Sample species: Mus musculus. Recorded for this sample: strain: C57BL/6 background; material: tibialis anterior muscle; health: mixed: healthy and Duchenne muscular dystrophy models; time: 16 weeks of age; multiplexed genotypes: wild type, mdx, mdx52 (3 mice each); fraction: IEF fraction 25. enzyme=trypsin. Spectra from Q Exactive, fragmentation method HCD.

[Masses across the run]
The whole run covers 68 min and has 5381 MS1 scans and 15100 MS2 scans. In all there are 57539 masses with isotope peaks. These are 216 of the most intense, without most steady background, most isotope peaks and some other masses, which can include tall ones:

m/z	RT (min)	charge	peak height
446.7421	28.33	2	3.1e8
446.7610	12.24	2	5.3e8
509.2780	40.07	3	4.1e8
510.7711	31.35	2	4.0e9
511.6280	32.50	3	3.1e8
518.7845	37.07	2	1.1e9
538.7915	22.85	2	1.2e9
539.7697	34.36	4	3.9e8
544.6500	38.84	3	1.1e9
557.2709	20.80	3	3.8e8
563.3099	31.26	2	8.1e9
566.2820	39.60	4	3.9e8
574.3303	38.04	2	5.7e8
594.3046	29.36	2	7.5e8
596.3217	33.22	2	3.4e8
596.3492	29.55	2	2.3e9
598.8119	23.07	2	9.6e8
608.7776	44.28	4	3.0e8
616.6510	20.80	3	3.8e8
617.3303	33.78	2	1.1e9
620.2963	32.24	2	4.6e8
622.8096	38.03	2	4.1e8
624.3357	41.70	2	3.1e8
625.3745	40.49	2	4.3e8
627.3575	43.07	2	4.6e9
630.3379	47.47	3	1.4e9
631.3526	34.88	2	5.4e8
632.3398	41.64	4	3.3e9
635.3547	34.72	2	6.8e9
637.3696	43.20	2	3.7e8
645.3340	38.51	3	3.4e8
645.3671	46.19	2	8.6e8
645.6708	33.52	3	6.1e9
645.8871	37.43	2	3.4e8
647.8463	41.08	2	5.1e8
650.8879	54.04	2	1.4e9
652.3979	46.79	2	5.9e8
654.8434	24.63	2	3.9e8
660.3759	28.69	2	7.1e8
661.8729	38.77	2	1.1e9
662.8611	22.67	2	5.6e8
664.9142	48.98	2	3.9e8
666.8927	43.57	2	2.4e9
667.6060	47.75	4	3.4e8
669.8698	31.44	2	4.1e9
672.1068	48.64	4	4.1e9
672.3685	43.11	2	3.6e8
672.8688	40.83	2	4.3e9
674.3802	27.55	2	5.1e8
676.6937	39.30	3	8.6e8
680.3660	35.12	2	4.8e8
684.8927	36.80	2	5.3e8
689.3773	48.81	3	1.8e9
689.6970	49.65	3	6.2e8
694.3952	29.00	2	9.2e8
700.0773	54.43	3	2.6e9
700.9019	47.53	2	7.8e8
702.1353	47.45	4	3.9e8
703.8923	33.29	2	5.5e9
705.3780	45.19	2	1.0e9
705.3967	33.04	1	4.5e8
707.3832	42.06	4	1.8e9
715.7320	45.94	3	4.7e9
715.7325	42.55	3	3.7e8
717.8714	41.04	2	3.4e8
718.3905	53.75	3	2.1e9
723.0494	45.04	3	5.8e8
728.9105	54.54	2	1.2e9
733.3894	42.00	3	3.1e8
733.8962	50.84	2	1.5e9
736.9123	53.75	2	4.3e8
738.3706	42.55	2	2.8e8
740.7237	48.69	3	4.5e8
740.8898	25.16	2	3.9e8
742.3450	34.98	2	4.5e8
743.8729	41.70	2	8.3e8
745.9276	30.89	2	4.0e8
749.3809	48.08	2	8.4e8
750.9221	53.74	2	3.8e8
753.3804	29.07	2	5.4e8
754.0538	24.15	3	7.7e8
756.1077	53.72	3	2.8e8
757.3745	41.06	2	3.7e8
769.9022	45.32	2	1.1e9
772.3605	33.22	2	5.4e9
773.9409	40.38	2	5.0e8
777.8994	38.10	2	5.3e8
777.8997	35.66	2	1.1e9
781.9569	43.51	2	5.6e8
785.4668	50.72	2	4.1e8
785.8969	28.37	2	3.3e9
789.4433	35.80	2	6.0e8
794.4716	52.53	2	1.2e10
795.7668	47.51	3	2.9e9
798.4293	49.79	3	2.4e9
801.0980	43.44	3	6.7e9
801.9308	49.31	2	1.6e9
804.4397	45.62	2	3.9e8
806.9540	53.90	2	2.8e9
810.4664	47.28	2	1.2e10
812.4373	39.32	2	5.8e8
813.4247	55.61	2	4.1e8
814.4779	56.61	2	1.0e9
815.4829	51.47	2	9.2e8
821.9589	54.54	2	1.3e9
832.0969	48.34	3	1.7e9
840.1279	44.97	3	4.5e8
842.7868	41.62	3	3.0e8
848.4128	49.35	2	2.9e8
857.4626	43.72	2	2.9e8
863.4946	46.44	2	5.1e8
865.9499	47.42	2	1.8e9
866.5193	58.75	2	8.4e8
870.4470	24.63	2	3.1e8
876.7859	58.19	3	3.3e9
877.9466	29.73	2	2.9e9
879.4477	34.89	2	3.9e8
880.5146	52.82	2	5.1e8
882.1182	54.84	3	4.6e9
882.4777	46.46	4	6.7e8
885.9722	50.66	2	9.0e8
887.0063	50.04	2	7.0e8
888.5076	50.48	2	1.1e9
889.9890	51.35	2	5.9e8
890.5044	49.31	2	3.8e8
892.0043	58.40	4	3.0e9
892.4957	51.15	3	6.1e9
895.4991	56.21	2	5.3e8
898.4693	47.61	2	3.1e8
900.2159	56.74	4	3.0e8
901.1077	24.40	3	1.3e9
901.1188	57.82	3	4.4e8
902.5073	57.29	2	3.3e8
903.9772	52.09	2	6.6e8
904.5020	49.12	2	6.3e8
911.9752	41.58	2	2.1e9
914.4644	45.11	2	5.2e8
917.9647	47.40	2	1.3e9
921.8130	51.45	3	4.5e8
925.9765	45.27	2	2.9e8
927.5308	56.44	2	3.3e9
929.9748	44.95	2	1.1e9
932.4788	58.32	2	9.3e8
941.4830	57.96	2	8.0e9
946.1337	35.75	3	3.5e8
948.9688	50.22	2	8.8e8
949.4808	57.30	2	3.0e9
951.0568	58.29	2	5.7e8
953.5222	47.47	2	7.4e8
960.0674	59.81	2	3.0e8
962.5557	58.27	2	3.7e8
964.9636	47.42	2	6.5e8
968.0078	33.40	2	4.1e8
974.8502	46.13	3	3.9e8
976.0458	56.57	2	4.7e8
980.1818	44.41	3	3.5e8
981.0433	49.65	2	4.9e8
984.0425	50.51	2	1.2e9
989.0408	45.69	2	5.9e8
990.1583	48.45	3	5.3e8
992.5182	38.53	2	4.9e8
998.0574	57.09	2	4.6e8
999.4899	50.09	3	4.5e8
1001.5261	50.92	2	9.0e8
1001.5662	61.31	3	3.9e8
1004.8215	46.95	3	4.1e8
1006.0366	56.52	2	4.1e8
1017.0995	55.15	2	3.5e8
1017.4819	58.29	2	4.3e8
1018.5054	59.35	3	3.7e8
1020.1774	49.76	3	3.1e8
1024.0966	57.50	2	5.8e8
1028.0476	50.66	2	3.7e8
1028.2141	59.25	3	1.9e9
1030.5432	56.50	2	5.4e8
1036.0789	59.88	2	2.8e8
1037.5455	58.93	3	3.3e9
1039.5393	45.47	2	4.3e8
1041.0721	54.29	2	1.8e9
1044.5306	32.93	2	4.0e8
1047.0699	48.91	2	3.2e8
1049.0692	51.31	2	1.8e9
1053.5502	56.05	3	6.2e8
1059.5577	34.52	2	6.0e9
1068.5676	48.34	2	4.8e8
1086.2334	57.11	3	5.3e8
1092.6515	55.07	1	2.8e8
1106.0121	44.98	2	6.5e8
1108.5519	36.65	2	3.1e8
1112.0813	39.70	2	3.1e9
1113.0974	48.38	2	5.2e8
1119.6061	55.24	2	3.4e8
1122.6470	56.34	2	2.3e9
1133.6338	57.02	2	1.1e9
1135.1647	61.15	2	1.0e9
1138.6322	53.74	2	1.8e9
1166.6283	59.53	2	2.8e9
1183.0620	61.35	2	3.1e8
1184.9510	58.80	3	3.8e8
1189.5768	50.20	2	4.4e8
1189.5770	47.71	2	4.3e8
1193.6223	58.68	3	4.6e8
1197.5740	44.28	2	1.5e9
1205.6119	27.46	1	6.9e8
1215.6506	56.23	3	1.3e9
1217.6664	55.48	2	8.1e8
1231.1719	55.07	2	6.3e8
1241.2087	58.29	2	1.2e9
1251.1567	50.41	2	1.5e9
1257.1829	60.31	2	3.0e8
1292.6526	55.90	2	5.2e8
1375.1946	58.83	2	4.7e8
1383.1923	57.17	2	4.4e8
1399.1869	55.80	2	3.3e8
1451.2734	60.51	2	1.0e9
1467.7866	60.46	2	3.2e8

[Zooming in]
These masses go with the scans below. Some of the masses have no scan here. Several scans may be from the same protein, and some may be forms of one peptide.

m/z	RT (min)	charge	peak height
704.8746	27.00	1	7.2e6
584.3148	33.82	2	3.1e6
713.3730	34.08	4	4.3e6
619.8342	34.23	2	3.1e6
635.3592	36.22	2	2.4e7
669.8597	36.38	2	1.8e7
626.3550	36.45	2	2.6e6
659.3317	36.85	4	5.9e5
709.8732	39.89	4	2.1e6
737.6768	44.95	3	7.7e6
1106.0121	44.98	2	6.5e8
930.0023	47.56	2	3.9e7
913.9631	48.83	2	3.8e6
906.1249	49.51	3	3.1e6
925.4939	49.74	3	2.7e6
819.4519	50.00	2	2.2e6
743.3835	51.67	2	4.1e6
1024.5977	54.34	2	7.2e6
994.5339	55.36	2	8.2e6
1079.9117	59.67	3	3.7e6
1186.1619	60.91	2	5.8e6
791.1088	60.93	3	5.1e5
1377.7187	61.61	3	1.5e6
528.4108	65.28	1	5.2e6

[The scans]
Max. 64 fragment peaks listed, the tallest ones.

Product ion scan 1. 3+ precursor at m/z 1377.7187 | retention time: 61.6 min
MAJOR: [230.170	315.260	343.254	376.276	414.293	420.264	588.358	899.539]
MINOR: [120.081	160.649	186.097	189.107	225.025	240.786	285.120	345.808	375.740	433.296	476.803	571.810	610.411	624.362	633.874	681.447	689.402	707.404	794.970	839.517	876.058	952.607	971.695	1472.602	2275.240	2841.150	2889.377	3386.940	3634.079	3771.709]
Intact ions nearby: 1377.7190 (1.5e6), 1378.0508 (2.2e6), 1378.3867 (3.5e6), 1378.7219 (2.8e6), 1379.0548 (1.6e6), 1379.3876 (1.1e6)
Top hit: [TMT6plex]-IAPVASALETTFDVVAAFSGVDLEGGTC[Carbamidomethyl]SHPLTPDK[TMT6plex]
ID confidence: 0.90
Source protein: Isoleucine--tRNA ligase, mitochondrial (Iars2, Q8BIJ6)
Peak assignments:
  120.081 imm F
  230.170 cleaved tag
  315.260 a1
  343.254 b1
  376.276 y1
  414.293 b2
  588.358 y3
  610.411 b4
  681.447 b5
  689.402 y4
  839.517 b7
  899.539 y6
  952.607 b8

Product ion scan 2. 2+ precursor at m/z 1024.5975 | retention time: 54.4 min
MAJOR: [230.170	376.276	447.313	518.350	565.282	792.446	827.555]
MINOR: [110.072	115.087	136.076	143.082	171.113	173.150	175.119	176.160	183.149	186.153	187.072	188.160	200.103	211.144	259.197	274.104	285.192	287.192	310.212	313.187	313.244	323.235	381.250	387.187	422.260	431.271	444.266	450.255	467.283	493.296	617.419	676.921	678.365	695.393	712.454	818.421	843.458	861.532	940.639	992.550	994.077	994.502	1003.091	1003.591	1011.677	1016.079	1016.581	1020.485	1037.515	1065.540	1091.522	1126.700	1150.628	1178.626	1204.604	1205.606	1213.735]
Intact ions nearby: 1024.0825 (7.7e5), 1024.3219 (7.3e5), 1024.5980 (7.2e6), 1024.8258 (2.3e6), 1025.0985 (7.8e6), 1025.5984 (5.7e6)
Top hit: [TMT6plex]-GYDLR[Deamidated]SDAIPIVAAK[TMT6plex]
ID confidence: 0.90
Source protein: Nebulin (Neb, A0A571BF58)
Peak assignments:
  115.087 int AA-CO
  136.076 imm Y
  143.082 int AA
  171.113 int VA
  183.149 int IP-CO
  187.072 int DA
  211.144 int IP
  230.170 cleaved tag
  259.197 a1
  274.104 int SDA
  287.192 b1
  310.212 int PIV
  376.276 y1
  381.250 int PIVA
  387.187 int SDAI
  422.260 a2
  447.313 y2
  450.255 b2
  518.350 y3
  565.282 b3
  617.419 y4
  678.365 b4
  818.421 b5-NH3
  827.555 y6
  940.639 y7
  1011.677 y8
  1016.079 p-NH3++
  1016.581 p-NH3++ isotope
  1020.485 b7-NH3
  1037.515 b7
  1091.522 b8-NH3
  1126.700 y9
  1204.604 b9-NH3
  1205.606 b9-NH3 isotope
  1213.735 y10

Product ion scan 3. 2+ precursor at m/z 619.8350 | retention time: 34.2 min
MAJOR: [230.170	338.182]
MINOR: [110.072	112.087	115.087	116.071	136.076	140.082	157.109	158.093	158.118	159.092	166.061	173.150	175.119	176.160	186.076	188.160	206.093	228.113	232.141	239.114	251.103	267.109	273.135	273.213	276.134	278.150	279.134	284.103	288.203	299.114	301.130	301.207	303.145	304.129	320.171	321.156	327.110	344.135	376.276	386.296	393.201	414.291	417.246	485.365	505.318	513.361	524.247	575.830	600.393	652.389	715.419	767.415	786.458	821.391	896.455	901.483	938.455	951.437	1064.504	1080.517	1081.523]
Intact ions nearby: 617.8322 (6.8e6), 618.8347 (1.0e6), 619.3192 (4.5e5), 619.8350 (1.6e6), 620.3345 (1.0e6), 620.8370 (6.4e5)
Top hit: [TMT6plex]-ALVSDADYR
ID confidence: 0.99
Source protein: Nebulin (Neb, A0A571BF58)
Peak assignments:
  112.087 imm R-NH3
  136.076 imm Y
  157.109 y1-H2O
  158.093 y1-NH3
  175.119 y1
  230.170 cleaved tag
  273.213 a1
  301.207 b1
  320.171 y2-H2O
  321.156 y2-NH3
  338.182 y2
  386.296 a2
  414.291 b2
  485.365 a3
  513.361 b3
  524.247 y4
  600.393 b4
  715.419 b5
  786.458 b6
  901.483 b7
  938.455 y8

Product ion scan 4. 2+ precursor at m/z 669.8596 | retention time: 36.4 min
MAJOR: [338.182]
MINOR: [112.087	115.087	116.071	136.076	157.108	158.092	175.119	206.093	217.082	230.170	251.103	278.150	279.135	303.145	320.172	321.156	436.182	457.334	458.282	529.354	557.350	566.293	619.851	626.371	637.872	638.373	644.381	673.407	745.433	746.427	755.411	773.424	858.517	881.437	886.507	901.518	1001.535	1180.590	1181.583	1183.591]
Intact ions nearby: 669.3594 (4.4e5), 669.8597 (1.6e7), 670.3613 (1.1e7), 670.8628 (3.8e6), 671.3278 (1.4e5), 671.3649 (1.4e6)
Top hit: [TMT6plex]-K[Succinyl]VSEIDYR
ID confidence: 0.90
Source protein: Nebulin (Neb, A0A571BF58)
Peak assignments:
  112.087 imm R-NH3
  136.076 imm Y
  157.108 y1-H2O
  158.092 y1-NH3
  175.119 y1
  217.082 int SE
  230.170 cleaved tag
  320.172 y2-H2O
  321.156 y2-NH3
  338.182 y2
  436.182 y3-NH3
  458.282 b1
  529.354 a2
  557.350 b2
  566.293 y4
  626.371 b3-H2O
  644.381 b3
  745.433 a4
  755.411 b4-H2O
  773.424 b4
  858.517 a5
  881.437 y7
  886.507 b5
  1001.535 b6

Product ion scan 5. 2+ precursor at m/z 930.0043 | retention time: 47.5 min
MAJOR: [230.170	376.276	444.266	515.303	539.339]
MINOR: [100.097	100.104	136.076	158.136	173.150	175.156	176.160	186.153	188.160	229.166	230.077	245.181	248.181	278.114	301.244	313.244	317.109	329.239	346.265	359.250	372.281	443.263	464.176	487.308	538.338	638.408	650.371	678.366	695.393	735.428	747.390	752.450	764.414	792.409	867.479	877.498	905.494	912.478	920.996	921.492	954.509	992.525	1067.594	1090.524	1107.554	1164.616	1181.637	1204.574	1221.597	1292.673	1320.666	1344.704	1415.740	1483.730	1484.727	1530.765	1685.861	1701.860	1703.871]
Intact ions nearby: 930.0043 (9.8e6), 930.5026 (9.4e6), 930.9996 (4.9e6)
Top hit: [TMT6plex]-VN[Deamidated]AYNLSDNVYK[TMT6plex]
ID confidence: 0.99
Source protein: Nebulin (Neb, A0A571BF58)
Peak assignments:
  136.076 imm Y
  230.077 int DN
  230.170 cleaved tag
  278.114 int YN
  301.244 a1
  317.109 int SDN
  329.239 b1
  359.250 y1-NH3
  376.276 y1
  444.266 b2
  464.176 int N[Deamidated]AYN
  487.308 a3
  515.303 b3
  539.339 y2
  638.408 y3
  650.371 a4
  678.366 b4
  735.428 y4-NH3
  752.450 y4
  764.414 a5
  792.409 b5
  867.479 y5
  877.498 a6
  905.494 b6
  920.996 p-H2O++
  921.492 p-NH3++
  954.509 y6
  992.525 b7
  1067.594 y7
  1090.524 b8-NH3
  1107.554 b8
  1164.616 y8-NH3
  1181.637 y8
  1204.574 b9-NH3
  1221.597 b9
  1292.673 a10
  1320.666 b10
  1344.704 y9
  1415.740 y10
  1483.730 b11
  1484.727 b11 isotope
  1530.765 y11

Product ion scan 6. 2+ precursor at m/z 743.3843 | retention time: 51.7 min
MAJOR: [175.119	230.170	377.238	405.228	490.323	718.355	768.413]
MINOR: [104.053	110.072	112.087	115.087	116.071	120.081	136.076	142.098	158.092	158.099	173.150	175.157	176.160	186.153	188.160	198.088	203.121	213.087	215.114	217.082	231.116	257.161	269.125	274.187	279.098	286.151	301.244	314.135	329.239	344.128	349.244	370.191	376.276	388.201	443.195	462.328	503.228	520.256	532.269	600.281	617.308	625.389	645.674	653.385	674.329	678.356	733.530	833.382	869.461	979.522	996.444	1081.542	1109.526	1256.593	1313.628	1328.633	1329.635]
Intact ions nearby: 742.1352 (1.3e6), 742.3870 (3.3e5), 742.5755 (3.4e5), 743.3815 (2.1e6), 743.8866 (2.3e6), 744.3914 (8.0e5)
Top hit: [TMT6plex]-FLYDTPDMVR
ID confidence: 0.99
Source protein: Nebulin (Neb, A0A571BF58)
Peak assignments:
  104.053 imm M
  112.087 imm R-NH3
  120.081 imm F
  136.076 imm Y
  158.092 y1-NH3
  175.119 y1
  203.121 int MV-CO
  213.087 int PD
  217.082 int DT
  230.170 cleaved tag
  231.116 int MV
  257.161 y2-NH3
  274.187 y2
  279.098 int YD
  314.135 int DTP
  344.128 int PDM
  349.244 a1
  377.238 b1
  388.201 y3-NH3
  405.228 y3
  443.195 int PDMV
  462.328 a2
  490.323 b2
  503.228 y4-NH3
  520.256 y4
  600.281 y5-NH3
  617.308 y5
  625.389 a3
  653.385 b3
  718.355 y6
  768.413 b4
  833.382 y7
  869.461 b5
  996.444 y8
  1081.542 b7
  1109.526 y9

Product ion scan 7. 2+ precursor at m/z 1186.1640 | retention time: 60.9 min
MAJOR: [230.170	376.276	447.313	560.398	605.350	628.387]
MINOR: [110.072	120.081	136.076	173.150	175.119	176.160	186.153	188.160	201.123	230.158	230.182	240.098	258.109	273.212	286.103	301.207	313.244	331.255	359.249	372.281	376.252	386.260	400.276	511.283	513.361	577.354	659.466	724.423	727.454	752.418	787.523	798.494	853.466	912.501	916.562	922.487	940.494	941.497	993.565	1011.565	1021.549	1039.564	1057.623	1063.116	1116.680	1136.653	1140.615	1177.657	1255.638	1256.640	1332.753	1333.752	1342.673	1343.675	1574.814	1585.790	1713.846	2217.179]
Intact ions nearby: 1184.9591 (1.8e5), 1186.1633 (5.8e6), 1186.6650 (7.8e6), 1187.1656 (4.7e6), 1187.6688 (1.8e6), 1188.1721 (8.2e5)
Top hit: [TMT6plex]-FK[Succinyl]FTSVTDSLEQVLAK[TMT6plex]
ID confidence: 0.90
Source protein: Nebulin (Neb, A0A571BF58)
Peak assignments:
  120.081 imm F
  201.123 int VT
  230.170 cleaved tag
  240.098 int EQ-H2O
  258.109 int EQ
  359.249 y1-NH3
  376.276 y1
  447.313 y2
  560.398 y3
  577.354 a2
  605.350 b2
  659.466 y4
  724.423 a3
  752.418 b3
  787.523 y5
  853.466 b4
  912.501 a5
  916.562 y6
  922.487 b5-H2O
  940.494 b5
  941.497 b5 isotope
  1011.565 a6
  1021.549 b6-H2O
  1039.564 b6
  1116.680 y8
  1140.615 b7
  1177.657 p-NH3++
  1255.638 b8
  1256.640 b8 isotope
  1332.753 y10
  1333.752 y10 isotope
  1342.673 b9
  1343.675 b9 isotope

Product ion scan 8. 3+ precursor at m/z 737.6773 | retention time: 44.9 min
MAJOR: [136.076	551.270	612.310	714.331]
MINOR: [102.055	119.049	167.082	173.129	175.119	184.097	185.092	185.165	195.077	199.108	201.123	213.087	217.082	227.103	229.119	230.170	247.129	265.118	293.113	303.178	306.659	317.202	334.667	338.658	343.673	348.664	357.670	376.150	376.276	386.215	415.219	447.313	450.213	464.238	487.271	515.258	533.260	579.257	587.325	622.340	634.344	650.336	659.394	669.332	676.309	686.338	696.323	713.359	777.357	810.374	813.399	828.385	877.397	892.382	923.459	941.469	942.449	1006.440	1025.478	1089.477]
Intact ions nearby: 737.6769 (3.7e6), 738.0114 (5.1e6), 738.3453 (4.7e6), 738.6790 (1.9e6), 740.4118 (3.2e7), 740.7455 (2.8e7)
Top hit: [TMT6plex]-SM[Oxidation]SYYETVLDTPEM[Oxidation]QR
ID confidence: 0.99
Source protein: Nebulin (Neb, A0A571BF58)
Peak assignments:
  102.055 imm E
  136.076 imm Y
  173.129 int TV-CO
  175.119 y1
  199.108 int TP
  201.123 int TV
  217.082 int DT
  227.103 int PE
  229.119 int LD
  230.170 cleaved tag
  265.118 int YE-CO
  293.113 int YE
  303.178 y2
  306.659 y5-CH4SO++
  317.202 b1
  338.658 y5++
  386.215 y3-CH4SO
  450.213 y3
  464.238 b2
  487.271 b3-CH4SO
  515.258 y4-CH4SO
  533.260 b3-H2O
  551.270 b3
  579.257 y4
  612.310 y5-CH4SO
  650.336 b4-CH4SO
  676.309 y5
  686.338 a4
  696.323 b4-H2O
  713.359 y6-CH4SO
  714.331 b4
  777.357 y6
  813.399 b5-CH4SO
  828.385 y7-CH4SO
  877.397 b5
  892.382 y7
  941.469 y8-CH4SO
  1006.440 b6
  1089.477 b7-H2O

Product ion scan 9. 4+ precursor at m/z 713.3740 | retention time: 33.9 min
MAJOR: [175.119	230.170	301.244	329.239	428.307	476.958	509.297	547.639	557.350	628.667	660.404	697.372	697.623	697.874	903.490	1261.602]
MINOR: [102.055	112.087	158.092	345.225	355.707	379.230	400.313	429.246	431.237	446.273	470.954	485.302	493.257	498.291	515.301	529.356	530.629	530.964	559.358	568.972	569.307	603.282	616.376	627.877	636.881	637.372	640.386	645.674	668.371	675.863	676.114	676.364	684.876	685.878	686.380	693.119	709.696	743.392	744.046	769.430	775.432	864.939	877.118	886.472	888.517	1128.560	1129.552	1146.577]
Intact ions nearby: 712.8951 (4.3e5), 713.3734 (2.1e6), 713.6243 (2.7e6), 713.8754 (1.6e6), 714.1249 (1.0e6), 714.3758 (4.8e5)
Top hit: [TMT6plex]-VVEM[Oxidation]EQK[TMT6plex]RN[Deamidated]DQDQDTITGLR
ID confidence: 0.50
Other contenders: [TMT6plex]-VVEM[Oxidation]EQK[TMT6plex]R[Deamidated]NDQDQDTITGLR (confidence 0.25); [TMT6plex]-VVEM[Oxidation]EQ[Deamidated]K[TMT6plex]RNDQDQDTITGLR (confidence 0.15); [TMT6plex]-VVEM[Oxidation]EQK[TMT6plex]RNDQDQDTITGLR picked at isotope +1 (confidence 0.05)
Source protein: Nebulin (Neb, A0A571BF58)
Peak assignments under the best match:
  102.055 imm E
  112.087 imm R-NH3
  158.092 y1-NH3
  175.119 y1
  230.170 cleaved tag
  301.244 a1
  329.239 b1
  345.225 y3
  400.313 a2
  428.307 b2
  429.246 y4-NH3
  446.273 y4
  529.356 a3
  530.629 b9+++
  530.964 b9+++ isotope
  557.350 b3
  559.358 y5
  568.972 b10+++
  569.307 b10+++ isotope
  640.386 b4-CH4SO
  660.404 y6
  686.380 b4-H2O
  697.372 p-CH4SO++++
  697.623 p-CH4SO++++ isotope
  697.874 p-CH4SO++++ 2nd isotope
  769.430 b5-CH4SO
  775.432 y7
  886.472 y8-NH3
  903.490 y8
  1128.560 y10-H2O
  1129.552 y10-NH3
  1146.577 y10
  1261.602 y11

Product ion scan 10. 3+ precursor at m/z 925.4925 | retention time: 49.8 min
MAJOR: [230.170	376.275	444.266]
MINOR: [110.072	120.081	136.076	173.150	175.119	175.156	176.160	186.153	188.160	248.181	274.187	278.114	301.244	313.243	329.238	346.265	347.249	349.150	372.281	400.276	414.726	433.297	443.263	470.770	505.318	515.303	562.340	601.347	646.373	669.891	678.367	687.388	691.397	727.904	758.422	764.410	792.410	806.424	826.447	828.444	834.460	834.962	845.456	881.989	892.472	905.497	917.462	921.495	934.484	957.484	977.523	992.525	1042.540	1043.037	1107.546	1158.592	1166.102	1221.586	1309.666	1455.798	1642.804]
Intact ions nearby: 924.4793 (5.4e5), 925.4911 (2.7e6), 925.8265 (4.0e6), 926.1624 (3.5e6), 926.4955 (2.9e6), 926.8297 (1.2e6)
Against scan 5, the neutral mass is about 915.46 Da heavier. The peaks in common include scan 5's b3, b4, b5, b6, b7, b8, b9 and y1.
Top hit: [TMT6plex]-VN[Deamidated]AYNLSDNVYK[TMT6plex]QDWEK[TMT6plex]
ID confidence: 0.99
Source protein: Nebulin (Neb, A0A571BF58)
Peak assignments:
  136.076 imm Y
  230.170 cleaved tag
  278.114 int YN
  301.244 a1
  329.238 b1
  349.150 int AYN
  376.275 y1
  444.266 b2
  505.318 y2
  515.303 b3
  601.347 int K[TMT6plex]QD
  646.373 y6++
  678.367 b4
  691.397 y3
  727.904 y7++
  764.410 a5
  792.410 b5
  806.424 y4
  834.460 y9++
  834.962 y9++ isotope
  905.497 b6
  917.462 y5-NH3
  934.484 y5
  992.525 b7
  1042.540 b14++
  1043.037 b14++ isotope
  1107.546 b8
  1166.102 y15++
  1221.586 b9

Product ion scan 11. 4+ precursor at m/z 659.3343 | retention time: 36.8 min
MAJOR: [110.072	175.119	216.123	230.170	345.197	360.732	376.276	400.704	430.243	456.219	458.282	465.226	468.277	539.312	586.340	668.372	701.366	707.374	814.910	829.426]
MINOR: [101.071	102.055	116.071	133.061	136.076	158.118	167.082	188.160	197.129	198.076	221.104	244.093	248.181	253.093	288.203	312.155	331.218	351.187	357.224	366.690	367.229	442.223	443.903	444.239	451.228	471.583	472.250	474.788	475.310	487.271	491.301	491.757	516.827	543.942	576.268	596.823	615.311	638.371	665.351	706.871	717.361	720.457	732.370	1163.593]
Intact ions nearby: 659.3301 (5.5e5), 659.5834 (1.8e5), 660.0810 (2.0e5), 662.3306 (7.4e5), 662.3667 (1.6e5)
Top hit: [TMT6plex]-DLQDQLSEM[Oxidation]HDELDSTK[TMT6plex]R
ID confidence: 0.99
Source protein: Cingulin-like protein 1 (Cgnl1, Q6AW69)
Peak assignments:
  101.071 imm Q
  102.055 imm E
  110.072 imm H
  175.119 y1
  230.170 cleaved tag
  345.197 b1
  360.732 y4++
  443.903 y9+++
  458.282 b2
  474.788 y6++
  539.312 y7++
  586.340 b3
  596.823 y8++
  665.351 y9++
  701.366 b4
  720.457 y4
  829.426 b5

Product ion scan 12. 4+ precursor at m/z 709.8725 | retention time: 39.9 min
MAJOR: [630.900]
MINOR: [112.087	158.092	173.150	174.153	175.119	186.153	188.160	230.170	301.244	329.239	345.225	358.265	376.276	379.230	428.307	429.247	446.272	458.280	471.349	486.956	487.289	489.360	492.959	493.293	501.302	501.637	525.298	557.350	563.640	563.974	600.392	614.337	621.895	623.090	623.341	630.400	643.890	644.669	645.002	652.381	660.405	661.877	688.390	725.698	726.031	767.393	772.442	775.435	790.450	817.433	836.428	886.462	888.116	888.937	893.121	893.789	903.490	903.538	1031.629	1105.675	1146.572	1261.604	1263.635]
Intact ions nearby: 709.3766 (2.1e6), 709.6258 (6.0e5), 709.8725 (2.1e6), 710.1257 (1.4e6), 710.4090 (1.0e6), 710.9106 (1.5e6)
Top hit: [TMT6plex]-VVEMEQK[TMT6plex]RN[Deamidated]DQDQDTITGLR picked at isotope +2
ID confidence: 0.60
Other contenders: [TMT6plex]-VVEMEQ[Deamidated]K[TMT6plex]RNDQDQDTITGLR picked at isotope +2 (confidence 0.20); [TMT6plex]-VVEMEQK[TMT6plex]RNDQDQDTITGLR picked at isotope +3 (confidence 0.05)
A deamidated peptide is hard to tell from a heavier isotope of the unmodified one.
Source protein: Nebulin (Neb, A0A571BF58)
Peak assignments under the best match:
  112.087 imm R-NH3
  158.092 y1-NH3
  175.119 y1
  230.170 cleaved tag
  301.244 a1
  329.239 b1
  345.225 y3
  428.307 b2
  429.247 y4-NH3
  446.272 y4
  486.956 b8+++
  487.289 b8+++ isotope
  525.298 b9+++
  557.350 b3
  563.640 b10+++
  563.974 b10+++ isotope
  644.669 b12+++
  645.002 b12+++ isotope
  660.405 y6
  688.390 b4
  725.698 b14+++
  726.031 b14+++ isotope
  775.435 y7
  817.433 b5
  886.462 y8-NH3
  903.490 y8
  1146.572 y10
  1261.604 y11

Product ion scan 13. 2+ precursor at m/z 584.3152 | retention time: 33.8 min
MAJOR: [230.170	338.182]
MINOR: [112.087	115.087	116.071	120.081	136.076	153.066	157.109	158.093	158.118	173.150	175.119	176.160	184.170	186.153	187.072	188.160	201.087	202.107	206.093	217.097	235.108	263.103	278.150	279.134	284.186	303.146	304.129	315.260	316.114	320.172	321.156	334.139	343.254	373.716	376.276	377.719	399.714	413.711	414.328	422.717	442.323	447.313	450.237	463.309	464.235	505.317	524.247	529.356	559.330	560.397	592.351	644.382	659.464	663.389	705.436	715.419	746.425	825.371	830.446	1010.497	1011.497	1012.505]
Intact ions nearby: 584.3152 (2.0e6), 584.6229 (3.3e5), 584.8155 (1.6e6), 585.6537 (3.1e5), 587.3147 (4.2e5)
Relative to scan 3, the neutral mass is about 71.04 Da lighter. Recurring here: that scan's y1, y2 and y4. Shifted by that mass: that scan's b2 to 343.254 (b1 here), b3 to 442.323 (b2 here), b4 to 529.356 (b3 here), b5 to 644.382 (b4 here), b6 to 715.419 (b5 here).
Top hit: [TMT6plex]-LVSDADYR
ID confidence: 0.99
Source protein: Nebulin (Neb, A0A571BF58)
Peak assignments:
  112.087 imm R-NH3
  136.076 imm Y
  157.109 y1-H2O
  158.093 y1-NH3
  175.119 y1
  187.072 int DA
  230.170 cleaved tag
  315.260 a1
  320.172 y2-H2O
  321.156 y2-NH3
  338.182 y2
  343.254 b1
  414.328 a2
  442.323 b2
  524.247 y4
  529.356 b3
  644.382 b4
  715.419 b5
  825.371 y7
  830.446 b6

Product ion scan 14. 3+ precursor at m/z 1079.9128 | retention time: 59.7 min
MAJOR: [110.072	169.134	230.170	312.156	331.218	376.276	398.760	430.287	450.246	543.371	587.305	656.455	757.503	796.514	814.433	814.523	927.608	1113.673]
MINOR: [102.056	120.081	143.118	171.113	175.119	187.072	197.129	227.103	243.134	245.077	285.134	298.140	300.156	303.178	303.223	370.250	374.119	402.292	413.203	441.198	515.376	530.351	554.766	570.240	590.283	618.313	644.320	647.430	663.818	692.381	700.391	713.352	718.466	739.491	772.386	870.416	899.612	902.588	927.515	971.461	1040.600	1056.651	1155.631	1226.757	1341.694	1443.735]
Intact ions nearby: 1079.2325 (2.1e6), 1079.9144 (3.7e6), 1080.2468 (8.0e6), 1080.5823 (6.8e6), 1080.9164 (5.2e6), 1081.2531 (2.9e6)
Top hit: [TMT6plex]-TVLLTGLEGIPVDEETGEDLLNIHFQR
ID confidence: 0.99
Source protein: N-myc-interactor (Nmi, O35309)
Peak assignments:
  102.056 imm E
  110.072 imm H
  120.081 imm F
  143.118 int GL-CO
  169.134 int PV-CO
  171.113 int GL
  175.119 y1
  187.072 int EG
  197.129 int PV
  230.170 cleaved tag
  243.134 int LE
  245.077 int DE
  285.134 int HF
  300.156 int GLE
  303.178 y2
  303.223 a1
  312.156 int PVD
  331.218 b1
  374.119 int DEE
  402.292 a2
  430.287 b2
  441.198 int PVDE
  450.246 y3
  515.376 a3
  543.371 b3
  570.240 int PVDEE
  587.305 y4
  656.455 b4
  700.391 y5
  739.491 b5-H2O
  757.503 b5
  796.514 b6-H2O
  814.433 y6
  814.523 b6
  899.612 a7
  927.515 y7
  927.608 b7
  1040.600 y8
  1056.651 b8
  1113.673 b9
  1155.631 y9
  1226.757 b10
  1341.694 y11

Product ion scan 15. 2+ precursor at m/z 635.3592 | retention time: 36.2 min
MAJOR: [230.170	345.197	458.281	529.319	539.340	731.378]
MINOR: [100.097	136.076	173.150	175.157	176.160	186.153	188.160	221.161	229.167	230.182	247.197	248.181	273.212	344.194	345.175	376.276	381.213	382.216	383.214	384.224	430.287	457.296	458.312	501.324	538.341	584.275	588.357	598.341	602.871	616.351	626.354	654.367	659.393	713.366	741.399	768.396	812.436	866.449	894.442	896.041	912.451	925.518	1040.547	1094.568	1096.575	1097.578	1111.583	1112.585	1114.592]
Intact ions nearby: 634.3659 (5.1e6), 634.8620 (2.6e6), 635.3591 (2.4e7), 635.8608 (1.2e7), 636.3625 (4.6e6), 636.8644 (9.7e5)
Top hit: [TMT6plex]-DIASDYK[TMT6plex]
ID confidence: 0.99
Source protein: Nebulin (Neb, A0A571BF58)
Peak assignments:
  136.076 imm Y
  230.170 cleaved tag
  345.197 b1
  376.276 y1
  430.287 a2
  458.281 b2
  501.324 a3
  529.319 b3
  539.340 y2
  588.357 a4
  598.341 b4-H2O
  616.351 b4
  626.354 p-H2O++
  654.367 y3
  713.366 b5-H2O
  731.378 b5
  741.399 y4
  812.436 y5
  866.449 a6
  894.442 b6
  925.518 y6

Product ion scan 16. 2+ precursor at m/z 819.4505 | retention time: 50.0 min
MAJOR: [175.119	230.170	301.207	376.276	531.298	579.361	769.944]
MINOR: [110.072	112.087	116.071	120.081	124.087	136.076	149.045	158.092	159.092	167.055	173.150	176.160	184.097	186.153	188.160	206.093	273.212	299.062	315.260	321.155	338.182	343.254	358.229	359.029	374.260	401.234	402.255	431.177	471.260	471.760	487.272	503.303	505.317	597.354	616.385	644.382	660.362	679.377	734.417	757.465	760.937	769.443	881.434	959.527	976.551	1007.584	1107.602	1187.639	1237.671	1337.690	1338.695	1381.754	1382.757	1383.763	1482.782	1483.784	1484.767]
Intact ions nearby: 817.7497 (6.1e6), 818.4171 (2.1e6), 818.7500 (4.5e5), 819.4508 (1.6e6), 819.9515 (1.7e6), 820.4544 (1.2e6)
Top hit: [TMT6plex]-ATEILSDK[Succinyl]IYR
ID confidence: 0.90
Source protein: Nebulin (Neb, A0A571BF58)
Peak assignments:
  112.087 imm R-NH3
  136.076 imm Y
  158.092 y1-NH3
  175.119 y1
  230.170 cleaved tag
  273.212 a1
  301.207 b1
  321.155 y2-NH3
  338.182 y2
  374.260 a2
  402.255 b2
  431.177 int SDK[Succinyl]
  503.303 a3
  531.298 b3
  616.385 a4
  644.382 b4
  679.377 y4
  757.465 b5
  881.434 y6
  959.527 b7
  1107.602 y8
  1187.639 b8
  1337.690 y10
  1338.695 y10 isotope

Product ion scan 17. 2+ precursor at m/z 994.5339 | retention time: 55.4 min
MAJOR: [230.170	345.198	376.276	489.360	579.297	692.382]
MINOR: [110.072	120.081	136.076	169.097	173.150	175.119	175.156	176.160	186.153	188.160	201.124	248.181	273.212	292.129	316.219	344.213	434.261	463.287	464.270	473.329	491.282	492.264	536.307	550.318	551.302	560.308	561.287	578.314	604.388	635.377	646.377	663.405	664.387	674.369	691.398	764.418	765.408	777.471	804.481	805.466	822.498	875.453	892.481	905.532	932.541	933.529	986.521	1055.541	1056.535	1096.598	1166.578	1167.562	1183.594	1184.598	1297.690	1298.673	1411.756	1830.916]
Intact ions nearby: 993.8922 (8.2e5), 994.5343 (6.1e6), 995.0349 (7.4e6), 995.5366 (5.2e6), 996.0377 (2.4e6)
Top hit: [TMT6plex]-N[Deamidated]FSLLQYQC[Carbamidomethyl]DLK[TMT6plex]
ID confidence: 0.95
Source protein: Nebulin (Neb, A0A571BF58)
Peak assignments:
  120.081 imm F
  136.076 imm Y
  201.124 int SL
  230.170 cleaved tag
  292.129 int QY
  345.198 b1
  376.276 y1
  464.270 a2
  489.360 y2
  492.264 b2
  551.302 a3
  561.287 b3-H2O
  579.297 b3
  604.388 y3
  664.387 a4
  674.369 b4-H2O
  692.382 b4
  764.418 y4
  777.471 a5
  805.466 b5
  875.453 y5-NH3
  892.481 y5
  905.532 a6
  933.529 b6
  1055.541 y6
  1096.598 b7
  1166.578 y7-NH3
  1183.594 y7
  1184.598 y7 isotope

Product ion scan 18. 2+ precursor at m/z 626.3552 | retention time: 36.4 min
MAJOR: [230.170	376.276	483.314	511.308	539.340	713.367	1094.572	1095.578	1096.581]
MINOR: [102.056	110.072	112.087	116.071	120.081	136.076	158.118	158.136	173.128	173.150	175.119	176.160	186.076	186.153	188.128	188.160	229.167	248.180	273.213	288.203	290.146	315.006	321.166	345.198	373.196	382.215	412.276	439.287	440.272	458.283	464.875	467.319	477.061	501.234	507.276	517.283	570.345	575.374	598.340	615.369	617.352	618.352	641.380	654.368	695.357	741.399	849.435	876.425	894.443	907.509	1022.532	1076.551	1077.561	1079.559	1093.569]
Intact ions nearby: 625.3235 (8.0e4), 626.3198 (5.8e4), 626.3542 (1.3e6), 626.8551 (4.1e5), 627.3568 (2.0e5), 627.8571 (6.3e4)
Top hit: not identified

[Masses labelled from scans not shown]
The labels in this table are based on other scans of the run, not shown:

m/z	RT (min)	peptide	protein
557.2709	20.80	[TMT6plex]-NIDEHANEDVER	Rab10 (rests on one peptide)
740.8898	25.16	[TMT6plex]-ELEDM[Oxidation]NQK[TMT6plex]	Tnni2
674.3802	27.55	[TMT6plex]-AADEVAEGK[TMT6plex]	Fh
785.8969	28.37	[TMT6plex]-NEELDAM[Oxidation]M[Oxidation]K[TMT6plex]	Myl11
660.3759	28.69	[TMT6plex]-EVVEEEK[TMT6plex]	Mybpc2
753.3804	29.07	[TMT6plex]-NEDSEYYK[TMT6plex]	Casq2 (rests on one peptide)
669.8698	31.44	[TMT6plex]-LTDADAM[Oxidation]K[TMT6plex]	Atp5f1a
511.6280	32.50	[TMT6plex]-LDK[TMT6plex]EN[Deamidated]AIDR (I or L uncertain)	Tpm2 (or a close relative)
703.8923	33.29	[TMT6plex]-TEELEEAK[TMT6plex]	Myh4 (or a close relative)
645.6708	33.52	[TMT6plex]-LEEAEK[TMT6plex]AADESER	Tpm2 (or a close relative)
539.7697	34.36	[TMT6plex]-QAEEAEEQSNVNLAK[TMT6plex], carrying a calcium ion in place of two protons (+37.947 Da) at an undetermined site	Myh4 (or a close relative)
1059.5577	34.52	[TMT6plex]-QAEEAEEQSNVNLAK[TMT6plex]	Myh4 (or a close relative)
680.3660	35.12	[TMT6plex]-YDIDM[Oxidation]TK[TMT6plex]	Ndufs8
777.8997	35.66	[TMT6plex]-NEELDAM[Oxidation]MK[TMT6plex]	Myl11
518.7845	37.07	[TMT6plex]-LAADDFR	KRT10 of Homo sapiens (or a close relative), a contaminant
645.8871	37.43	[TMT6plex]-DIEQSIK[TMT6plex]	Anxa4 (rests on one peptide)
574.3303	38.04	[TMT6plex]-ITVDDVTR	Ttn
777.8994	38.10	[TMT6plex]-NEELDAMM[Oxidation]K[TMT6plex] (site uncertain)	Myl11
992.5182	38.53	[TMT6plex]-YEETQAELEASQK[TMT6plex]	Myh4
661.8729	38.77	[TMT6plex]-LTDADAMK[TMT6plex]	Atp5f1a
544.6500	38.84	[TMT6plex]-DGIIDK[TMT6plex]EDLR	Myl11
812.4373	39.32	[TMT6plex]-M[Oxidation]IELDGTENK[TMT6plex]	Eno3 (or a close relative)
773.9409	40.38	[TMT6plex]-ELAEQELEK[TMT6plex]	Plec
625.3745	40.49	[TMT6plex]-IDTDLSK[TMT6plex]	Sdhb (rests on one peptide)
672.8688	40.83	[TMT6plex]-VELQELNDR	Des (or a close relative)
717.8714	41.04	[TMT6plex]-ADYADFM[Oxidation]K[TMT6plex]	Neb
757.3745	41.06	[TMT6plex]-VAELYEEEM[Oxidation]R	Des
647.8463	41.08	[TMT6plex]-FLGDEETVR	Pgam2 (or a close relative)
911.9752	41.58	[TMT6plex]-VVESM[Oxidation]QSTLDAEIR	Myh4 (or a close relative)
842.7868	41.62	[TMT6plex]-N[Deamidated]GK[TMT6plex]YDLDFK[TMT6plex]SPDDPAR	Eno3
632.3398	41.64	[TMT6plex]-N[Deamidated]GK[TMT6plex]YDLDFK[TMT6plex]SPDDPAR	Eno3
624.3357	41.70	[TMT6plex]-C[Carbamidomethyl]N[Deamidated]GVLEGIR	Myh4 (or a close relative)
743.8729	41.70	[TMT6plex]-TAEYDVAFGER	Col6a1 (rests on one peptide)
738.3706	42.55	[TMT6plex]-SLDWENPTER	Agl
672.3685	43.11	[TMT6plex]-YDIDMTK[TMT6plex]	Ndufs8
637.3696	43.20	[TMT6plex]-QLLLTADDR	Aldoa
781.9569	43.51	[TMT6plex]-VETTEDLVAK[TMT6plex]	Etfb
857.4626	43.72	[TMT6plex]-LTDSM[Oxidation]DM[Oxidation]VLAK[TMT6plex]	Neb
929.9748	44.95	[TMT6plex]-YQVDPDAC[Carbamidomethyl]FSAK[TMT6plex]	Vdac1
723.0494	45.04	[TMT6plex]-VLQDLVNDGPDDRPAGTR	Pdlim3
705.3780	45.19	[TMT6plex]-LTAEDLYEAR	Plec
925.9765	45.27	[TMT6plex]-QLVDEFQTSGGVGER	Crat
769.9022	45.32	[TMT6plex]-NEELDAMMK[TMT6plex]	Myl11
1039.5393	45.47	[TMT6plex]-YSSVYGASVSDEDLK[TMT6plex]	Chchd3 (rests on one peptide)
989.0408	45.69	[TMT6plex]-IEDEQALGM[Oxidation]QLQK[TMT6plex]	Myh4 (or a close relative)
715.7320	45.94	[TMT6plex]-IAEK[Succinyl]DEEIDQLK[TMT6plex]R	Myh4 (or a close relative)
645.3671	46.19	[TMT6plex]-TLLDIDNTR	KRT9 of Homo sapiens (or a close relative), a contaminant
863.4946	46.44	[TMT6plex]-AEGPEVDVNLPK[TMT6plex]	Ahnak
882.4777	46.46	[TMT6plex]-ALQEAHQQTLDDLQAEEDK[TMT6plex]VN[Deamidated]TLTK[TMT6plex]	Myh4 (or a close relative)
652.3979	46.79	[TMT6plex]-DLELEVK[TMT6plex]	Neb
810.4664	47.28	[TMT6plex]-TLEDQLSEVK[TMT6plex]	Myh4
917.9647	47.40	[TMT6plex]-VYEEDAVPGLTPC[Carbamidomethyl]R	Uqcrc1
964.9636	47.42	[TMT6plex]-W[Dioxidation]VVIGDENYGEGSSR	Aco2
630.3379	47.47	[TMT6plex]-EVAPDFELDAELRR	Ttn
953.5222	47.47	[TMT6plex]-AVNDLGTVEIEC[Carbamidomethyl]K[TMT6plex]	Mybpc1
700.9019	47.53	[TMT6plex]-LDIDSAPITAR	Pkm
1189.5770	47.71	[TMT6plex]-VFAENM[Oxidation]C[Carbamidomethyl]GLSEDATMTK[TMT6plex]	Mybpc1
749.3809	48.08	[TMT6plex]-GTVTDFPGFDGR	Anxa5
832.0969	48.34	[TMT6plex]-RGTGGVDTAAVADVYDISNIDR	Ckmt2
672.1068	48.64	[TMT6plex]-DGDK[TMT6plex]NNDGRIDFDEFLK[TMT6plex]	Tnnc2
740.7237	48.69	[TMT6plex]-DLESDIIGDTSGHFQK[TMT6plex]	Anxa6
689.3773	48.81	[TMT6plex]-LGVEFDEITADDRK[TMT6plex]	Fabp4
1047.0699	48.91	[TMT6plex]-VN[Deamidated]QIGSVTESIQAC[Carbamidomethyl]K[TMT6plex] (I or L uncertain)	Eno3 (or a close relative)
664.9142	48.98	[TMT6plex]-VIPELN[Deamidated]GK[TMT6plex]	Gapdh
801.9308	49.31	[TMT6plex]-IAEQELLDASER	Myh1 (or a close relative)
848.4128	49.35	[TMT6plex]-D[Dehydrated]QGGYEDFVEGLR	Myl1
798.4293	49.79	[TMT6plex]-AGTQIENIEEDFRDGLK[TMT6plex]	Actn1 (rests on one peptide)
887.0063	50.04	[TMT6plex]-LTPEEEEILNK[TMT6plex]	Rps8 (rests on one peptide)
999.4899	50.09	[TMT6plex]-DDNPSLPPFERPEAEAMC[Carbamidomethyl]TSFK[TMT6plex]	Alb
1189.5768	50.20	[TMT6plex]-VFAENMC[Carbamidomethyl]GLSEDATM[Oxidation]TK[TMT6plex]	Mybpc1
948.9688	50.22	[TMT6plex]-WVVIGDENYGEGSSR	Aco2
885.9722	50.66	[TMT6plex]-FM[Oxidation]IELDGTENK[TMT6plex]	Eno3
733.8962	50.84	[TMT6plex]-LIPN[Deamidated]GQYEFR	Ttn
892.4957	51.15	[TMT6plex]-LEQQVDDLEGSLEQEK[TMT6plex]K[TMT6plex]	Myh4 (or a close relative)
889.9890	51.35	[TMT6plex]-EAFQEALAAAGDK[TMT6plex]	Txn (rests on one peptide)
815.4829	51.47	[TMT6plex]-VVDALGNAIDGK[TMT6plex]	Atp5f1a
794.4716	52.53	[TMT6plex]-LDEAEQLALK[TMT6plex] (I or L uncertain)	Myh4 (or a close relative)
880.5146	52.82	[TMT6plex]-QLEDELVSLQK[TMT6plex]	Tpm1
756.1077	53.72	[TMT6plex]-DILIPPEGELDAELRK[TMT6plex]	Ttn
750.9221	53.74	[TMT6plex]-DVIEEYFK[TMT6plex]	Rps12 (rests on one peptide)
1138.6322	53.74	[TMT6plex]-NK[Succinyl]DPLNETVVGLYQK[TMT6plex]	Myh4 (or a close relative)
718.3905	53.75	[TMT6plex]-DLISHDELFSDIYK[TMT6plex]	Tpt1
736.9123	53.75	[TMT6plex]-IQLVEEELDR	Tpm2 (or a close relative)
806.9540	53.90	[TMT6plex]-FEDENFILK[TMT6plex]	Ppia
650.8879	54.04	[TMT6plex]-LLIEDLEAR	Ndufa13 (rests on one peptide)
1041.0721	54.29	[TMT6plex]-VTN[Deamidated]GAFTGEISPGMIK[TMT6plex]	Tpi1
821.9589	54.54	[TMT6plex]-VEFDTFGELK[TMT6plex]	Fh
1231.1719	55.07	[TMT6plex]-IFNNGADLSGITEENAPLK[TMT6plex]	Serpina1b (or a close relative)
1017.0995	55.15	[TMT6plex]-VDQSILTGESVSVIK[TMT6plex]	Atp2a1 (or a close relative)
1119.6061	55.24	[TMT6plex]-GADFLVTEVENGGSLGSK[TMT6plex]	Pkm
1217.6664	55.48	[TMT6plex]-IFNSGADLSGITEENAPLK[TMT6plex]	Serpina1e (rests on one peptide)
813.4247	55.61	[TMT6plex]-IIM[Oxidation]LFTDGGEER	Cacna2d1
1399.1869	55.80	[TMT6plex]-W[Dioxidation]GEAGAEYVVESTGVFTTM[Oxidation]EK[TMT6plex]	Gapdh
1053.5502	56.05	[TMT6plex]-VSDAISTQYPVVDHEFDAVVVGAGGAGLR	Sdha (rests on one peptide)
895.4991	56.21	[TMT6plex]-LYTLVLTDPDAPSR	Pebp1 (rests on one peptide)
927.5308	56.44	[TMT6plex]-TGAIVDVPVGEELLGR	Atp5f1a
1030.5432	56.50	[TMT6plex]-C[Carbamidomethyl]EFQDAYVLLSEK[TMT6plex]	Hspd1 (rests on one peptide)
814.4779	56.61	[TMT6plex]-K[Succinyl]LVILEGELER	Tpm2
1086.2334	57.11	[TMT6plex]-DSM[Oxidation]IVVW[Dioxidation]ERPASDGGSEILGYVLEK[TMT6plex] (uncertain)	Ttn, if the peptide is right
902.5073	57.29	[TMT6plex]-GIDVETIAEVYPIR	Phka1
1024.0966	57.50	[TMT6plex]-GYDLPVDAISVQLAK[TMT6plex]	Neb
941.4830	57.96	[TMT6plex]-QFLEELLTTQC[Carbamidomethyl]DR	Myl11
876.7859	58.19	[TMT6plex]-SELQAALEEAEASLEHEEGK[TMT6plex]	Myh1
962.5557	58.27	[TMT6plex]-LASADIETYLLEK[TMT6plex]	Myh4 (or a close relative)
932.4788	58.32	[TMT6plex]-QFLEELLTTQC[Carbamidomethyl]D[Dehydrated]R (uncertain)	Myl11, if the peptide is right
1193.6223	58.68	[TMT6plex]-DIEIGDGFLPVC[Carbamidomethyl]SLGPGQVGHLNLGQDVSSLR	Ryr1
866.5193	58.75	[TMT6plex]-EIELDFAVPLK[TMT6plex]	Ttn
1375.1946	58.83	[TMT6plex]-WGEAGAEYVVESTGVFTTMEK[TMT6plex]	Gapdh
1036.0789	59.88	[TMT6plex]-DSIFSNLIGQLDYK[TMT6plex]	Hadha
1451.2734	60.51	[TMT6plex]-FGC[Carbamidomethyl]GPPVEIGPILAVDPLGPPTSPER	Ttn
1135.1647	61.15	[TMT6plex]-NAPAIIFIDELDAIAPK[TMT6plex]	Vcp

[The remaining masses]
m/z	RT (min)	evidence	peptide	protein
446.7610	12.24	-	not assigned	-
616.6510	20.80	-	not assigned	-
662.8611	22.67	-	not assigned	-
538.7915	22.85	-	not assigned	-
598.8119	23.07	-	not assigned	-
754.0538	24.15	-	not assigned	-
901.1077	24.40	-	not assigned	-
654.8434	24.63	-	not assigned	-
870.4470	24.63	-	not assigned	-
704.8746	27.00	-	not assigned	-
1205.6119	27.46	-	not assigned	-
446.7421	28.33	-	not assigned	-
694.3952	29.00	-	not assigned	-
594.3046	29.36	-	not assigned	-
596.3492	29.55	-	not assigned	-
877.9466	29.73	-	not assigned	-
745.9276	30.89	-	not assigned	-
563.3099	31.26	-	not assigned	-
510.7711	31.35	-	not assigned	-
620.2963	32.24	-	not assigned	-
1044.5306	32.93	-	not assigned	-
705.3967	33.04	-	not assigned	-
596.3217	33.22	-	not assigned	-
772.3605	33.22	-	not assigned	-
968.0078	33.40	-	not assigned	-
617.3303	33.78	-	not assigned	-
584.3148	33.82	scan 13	[TMT6plex]-LVSDADYR	Neb
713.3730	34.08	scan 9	[TMT6plex]-VVEM[Oxidation]EQK[TMT6plex]RN[Deamidated]DQDQDTITGLR (modification uncertain)	Neb
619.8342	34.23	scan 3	[TMT6plex]-ALVSDADYR	Neb
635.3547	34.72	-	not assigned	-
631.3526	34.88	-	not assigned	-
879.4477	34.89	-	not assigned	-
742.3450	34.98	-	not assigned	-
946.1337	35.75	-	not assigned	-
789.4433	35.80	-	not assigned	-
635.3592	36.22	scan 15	[TMT6plex]-DIASDYK[TMT6plex]	Neb
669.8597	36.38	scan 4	[TMT6plex]-K[Succinyl]VSEIDYR	Neb
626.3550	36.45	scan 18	not assigned	-
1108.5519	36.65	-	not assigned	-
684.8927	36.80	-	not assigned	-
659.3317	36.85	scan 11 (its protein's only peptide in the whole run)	[TMT6plex]-DLQDQLSEM[Oxidation]HDELDSTK[TMT6plex]R	Cgnl1 (rests on one peptide)
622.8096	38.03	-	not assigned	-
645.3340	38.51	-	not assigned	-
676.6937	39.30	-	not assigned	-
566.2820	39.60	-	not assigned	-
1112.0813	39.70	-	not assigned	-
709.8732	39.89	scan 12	[TMT6plex]-VVEMEQK[TMT6plex]RN[Deamidated]DQDQDTITGLR picked at isotope +2 (uncertain)	Neb
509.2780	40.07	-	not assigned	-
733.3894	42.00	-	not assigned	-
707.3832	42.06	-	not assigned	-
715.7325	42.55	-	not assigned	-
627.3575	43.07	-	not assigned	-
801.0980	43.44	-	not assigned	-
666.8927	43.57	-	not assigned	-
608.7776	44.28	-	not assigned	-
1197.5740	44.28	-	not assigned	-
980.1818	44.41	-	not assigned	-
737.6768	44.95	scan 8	[TMT6plex]-SM[Oxidation]SYYETVLDTPEM[Oxidation]QR	Neb
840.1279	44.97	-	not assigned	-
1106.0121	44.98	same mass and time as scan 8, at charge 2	[TMT6plex]-SM[Oxidation]SYYETVLDTPEM[Oxidation]QR	Neb
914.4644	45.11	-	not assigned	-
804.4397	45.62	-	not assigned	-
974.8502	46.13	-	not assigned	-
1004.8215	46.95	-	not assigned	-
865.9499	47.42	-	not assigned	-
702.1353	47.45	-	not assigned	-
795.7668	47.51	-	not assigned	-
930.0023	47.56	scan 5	[TMT6plex]-VN[Deamidated]AYNLSDNVYK[TMT6plex]	Neb
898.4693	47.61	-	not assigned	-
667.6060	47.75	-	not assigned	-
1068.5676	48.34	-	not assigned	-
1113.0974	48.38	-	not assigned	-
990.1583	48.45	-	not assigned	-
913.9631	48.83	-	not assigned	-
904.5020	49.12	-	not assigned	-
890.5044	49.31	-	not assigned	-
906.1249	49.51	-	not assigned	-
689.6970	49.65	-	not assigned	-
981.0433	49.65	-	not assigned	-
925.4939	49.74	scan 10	[TMT6plex]-VN[Deamidated]AYNLSDNVYK[TMT6plex]QDWEK[TMT6plex]	Neb
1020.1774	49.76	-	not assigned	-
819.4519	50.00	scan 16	[TMT6plex]-ATEILSDK[Succinyl]IYR	Neb
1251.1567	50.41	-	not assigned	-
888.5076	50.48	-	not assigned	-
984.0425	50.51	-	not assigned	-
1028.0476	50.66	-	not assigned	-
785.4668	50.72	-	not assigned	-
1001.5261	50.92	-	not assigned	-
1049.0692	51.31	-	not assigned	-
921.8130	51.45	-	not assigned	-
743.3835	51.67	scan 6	[TMT6plex]-FLYDTPDMVR	Neb
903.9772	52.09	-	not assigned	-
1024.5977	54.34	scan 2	[TMT6plex]-GYDLR[Deamidated]SDAIPIVAAK[TMT6plex]	Neb
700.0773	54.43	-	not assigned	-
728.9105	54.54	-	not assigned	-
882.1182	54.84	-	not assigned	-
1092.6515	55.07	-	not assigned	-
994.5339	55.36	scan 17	[TMT6plex]-N[Deamidated]FSLLQYQC[Carbamidomethyl]DLK[TMT6plex]	Neb
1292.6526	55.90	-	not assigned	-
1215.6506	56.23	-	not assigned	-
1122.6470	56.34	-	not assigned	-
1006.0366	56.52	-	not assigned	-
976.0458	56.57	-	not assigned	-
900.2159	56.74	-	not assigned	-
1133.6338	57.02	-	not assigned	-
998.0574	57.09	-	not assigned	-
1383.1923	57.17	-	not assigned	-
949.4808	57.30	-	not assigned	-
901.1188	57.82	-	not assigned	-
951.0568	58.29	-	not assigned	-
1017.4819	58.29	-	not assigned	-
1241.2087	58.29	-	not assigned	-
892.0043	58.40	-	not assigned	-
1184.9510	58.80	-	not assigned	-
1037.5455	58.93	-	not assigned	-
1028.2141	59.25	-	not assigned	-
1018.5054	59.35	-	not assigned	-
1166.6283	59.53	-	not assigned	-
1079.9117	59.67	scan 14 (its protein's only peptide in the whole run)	[TMT6plex]-TVLLTGLEGIPVDEETGEDLLNIHFQR	Nmi (rests on one peptide)
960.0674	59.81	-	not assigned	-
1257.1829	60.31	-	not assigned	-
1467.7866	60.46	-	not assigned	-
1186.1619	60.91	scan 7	[TMT6plex]-FK[Succinyl]FTSVTDSLEQVLAK[TMT6plex]	Neb
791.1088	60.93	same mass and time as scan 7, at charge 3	[TMT6plex]-FK[Succinyl]FTSVTDSLEQVLAK[TMT6plex]	Neb
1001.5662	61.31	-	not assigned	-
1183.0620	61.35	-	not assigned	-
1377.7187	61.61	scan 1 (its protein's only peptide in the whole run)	[TMT6plex]-IAPVASALETTFDVVAAFSGVDLEGGTC[Carbamidomethyl]SHPLTPDK[TMT6plex]	Iars2 (rests on one peptide)
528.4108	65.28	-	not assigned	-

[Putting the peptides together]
- Scans 2, 3, 4, 5, 6, 7, 8, 9, 10, 12, 13, 15, 16 and 17: 13 peptides of Nebulin (Neb, A0A571BF58). These scans cover residues 546-562, 1808-1814, 2369-2377, 2919-2929, 2935-2950, 3007-3021, 5531-5538, 5828-5837, 6850-6865, 6872-6883 and 7332-7351 of its 7523 residues.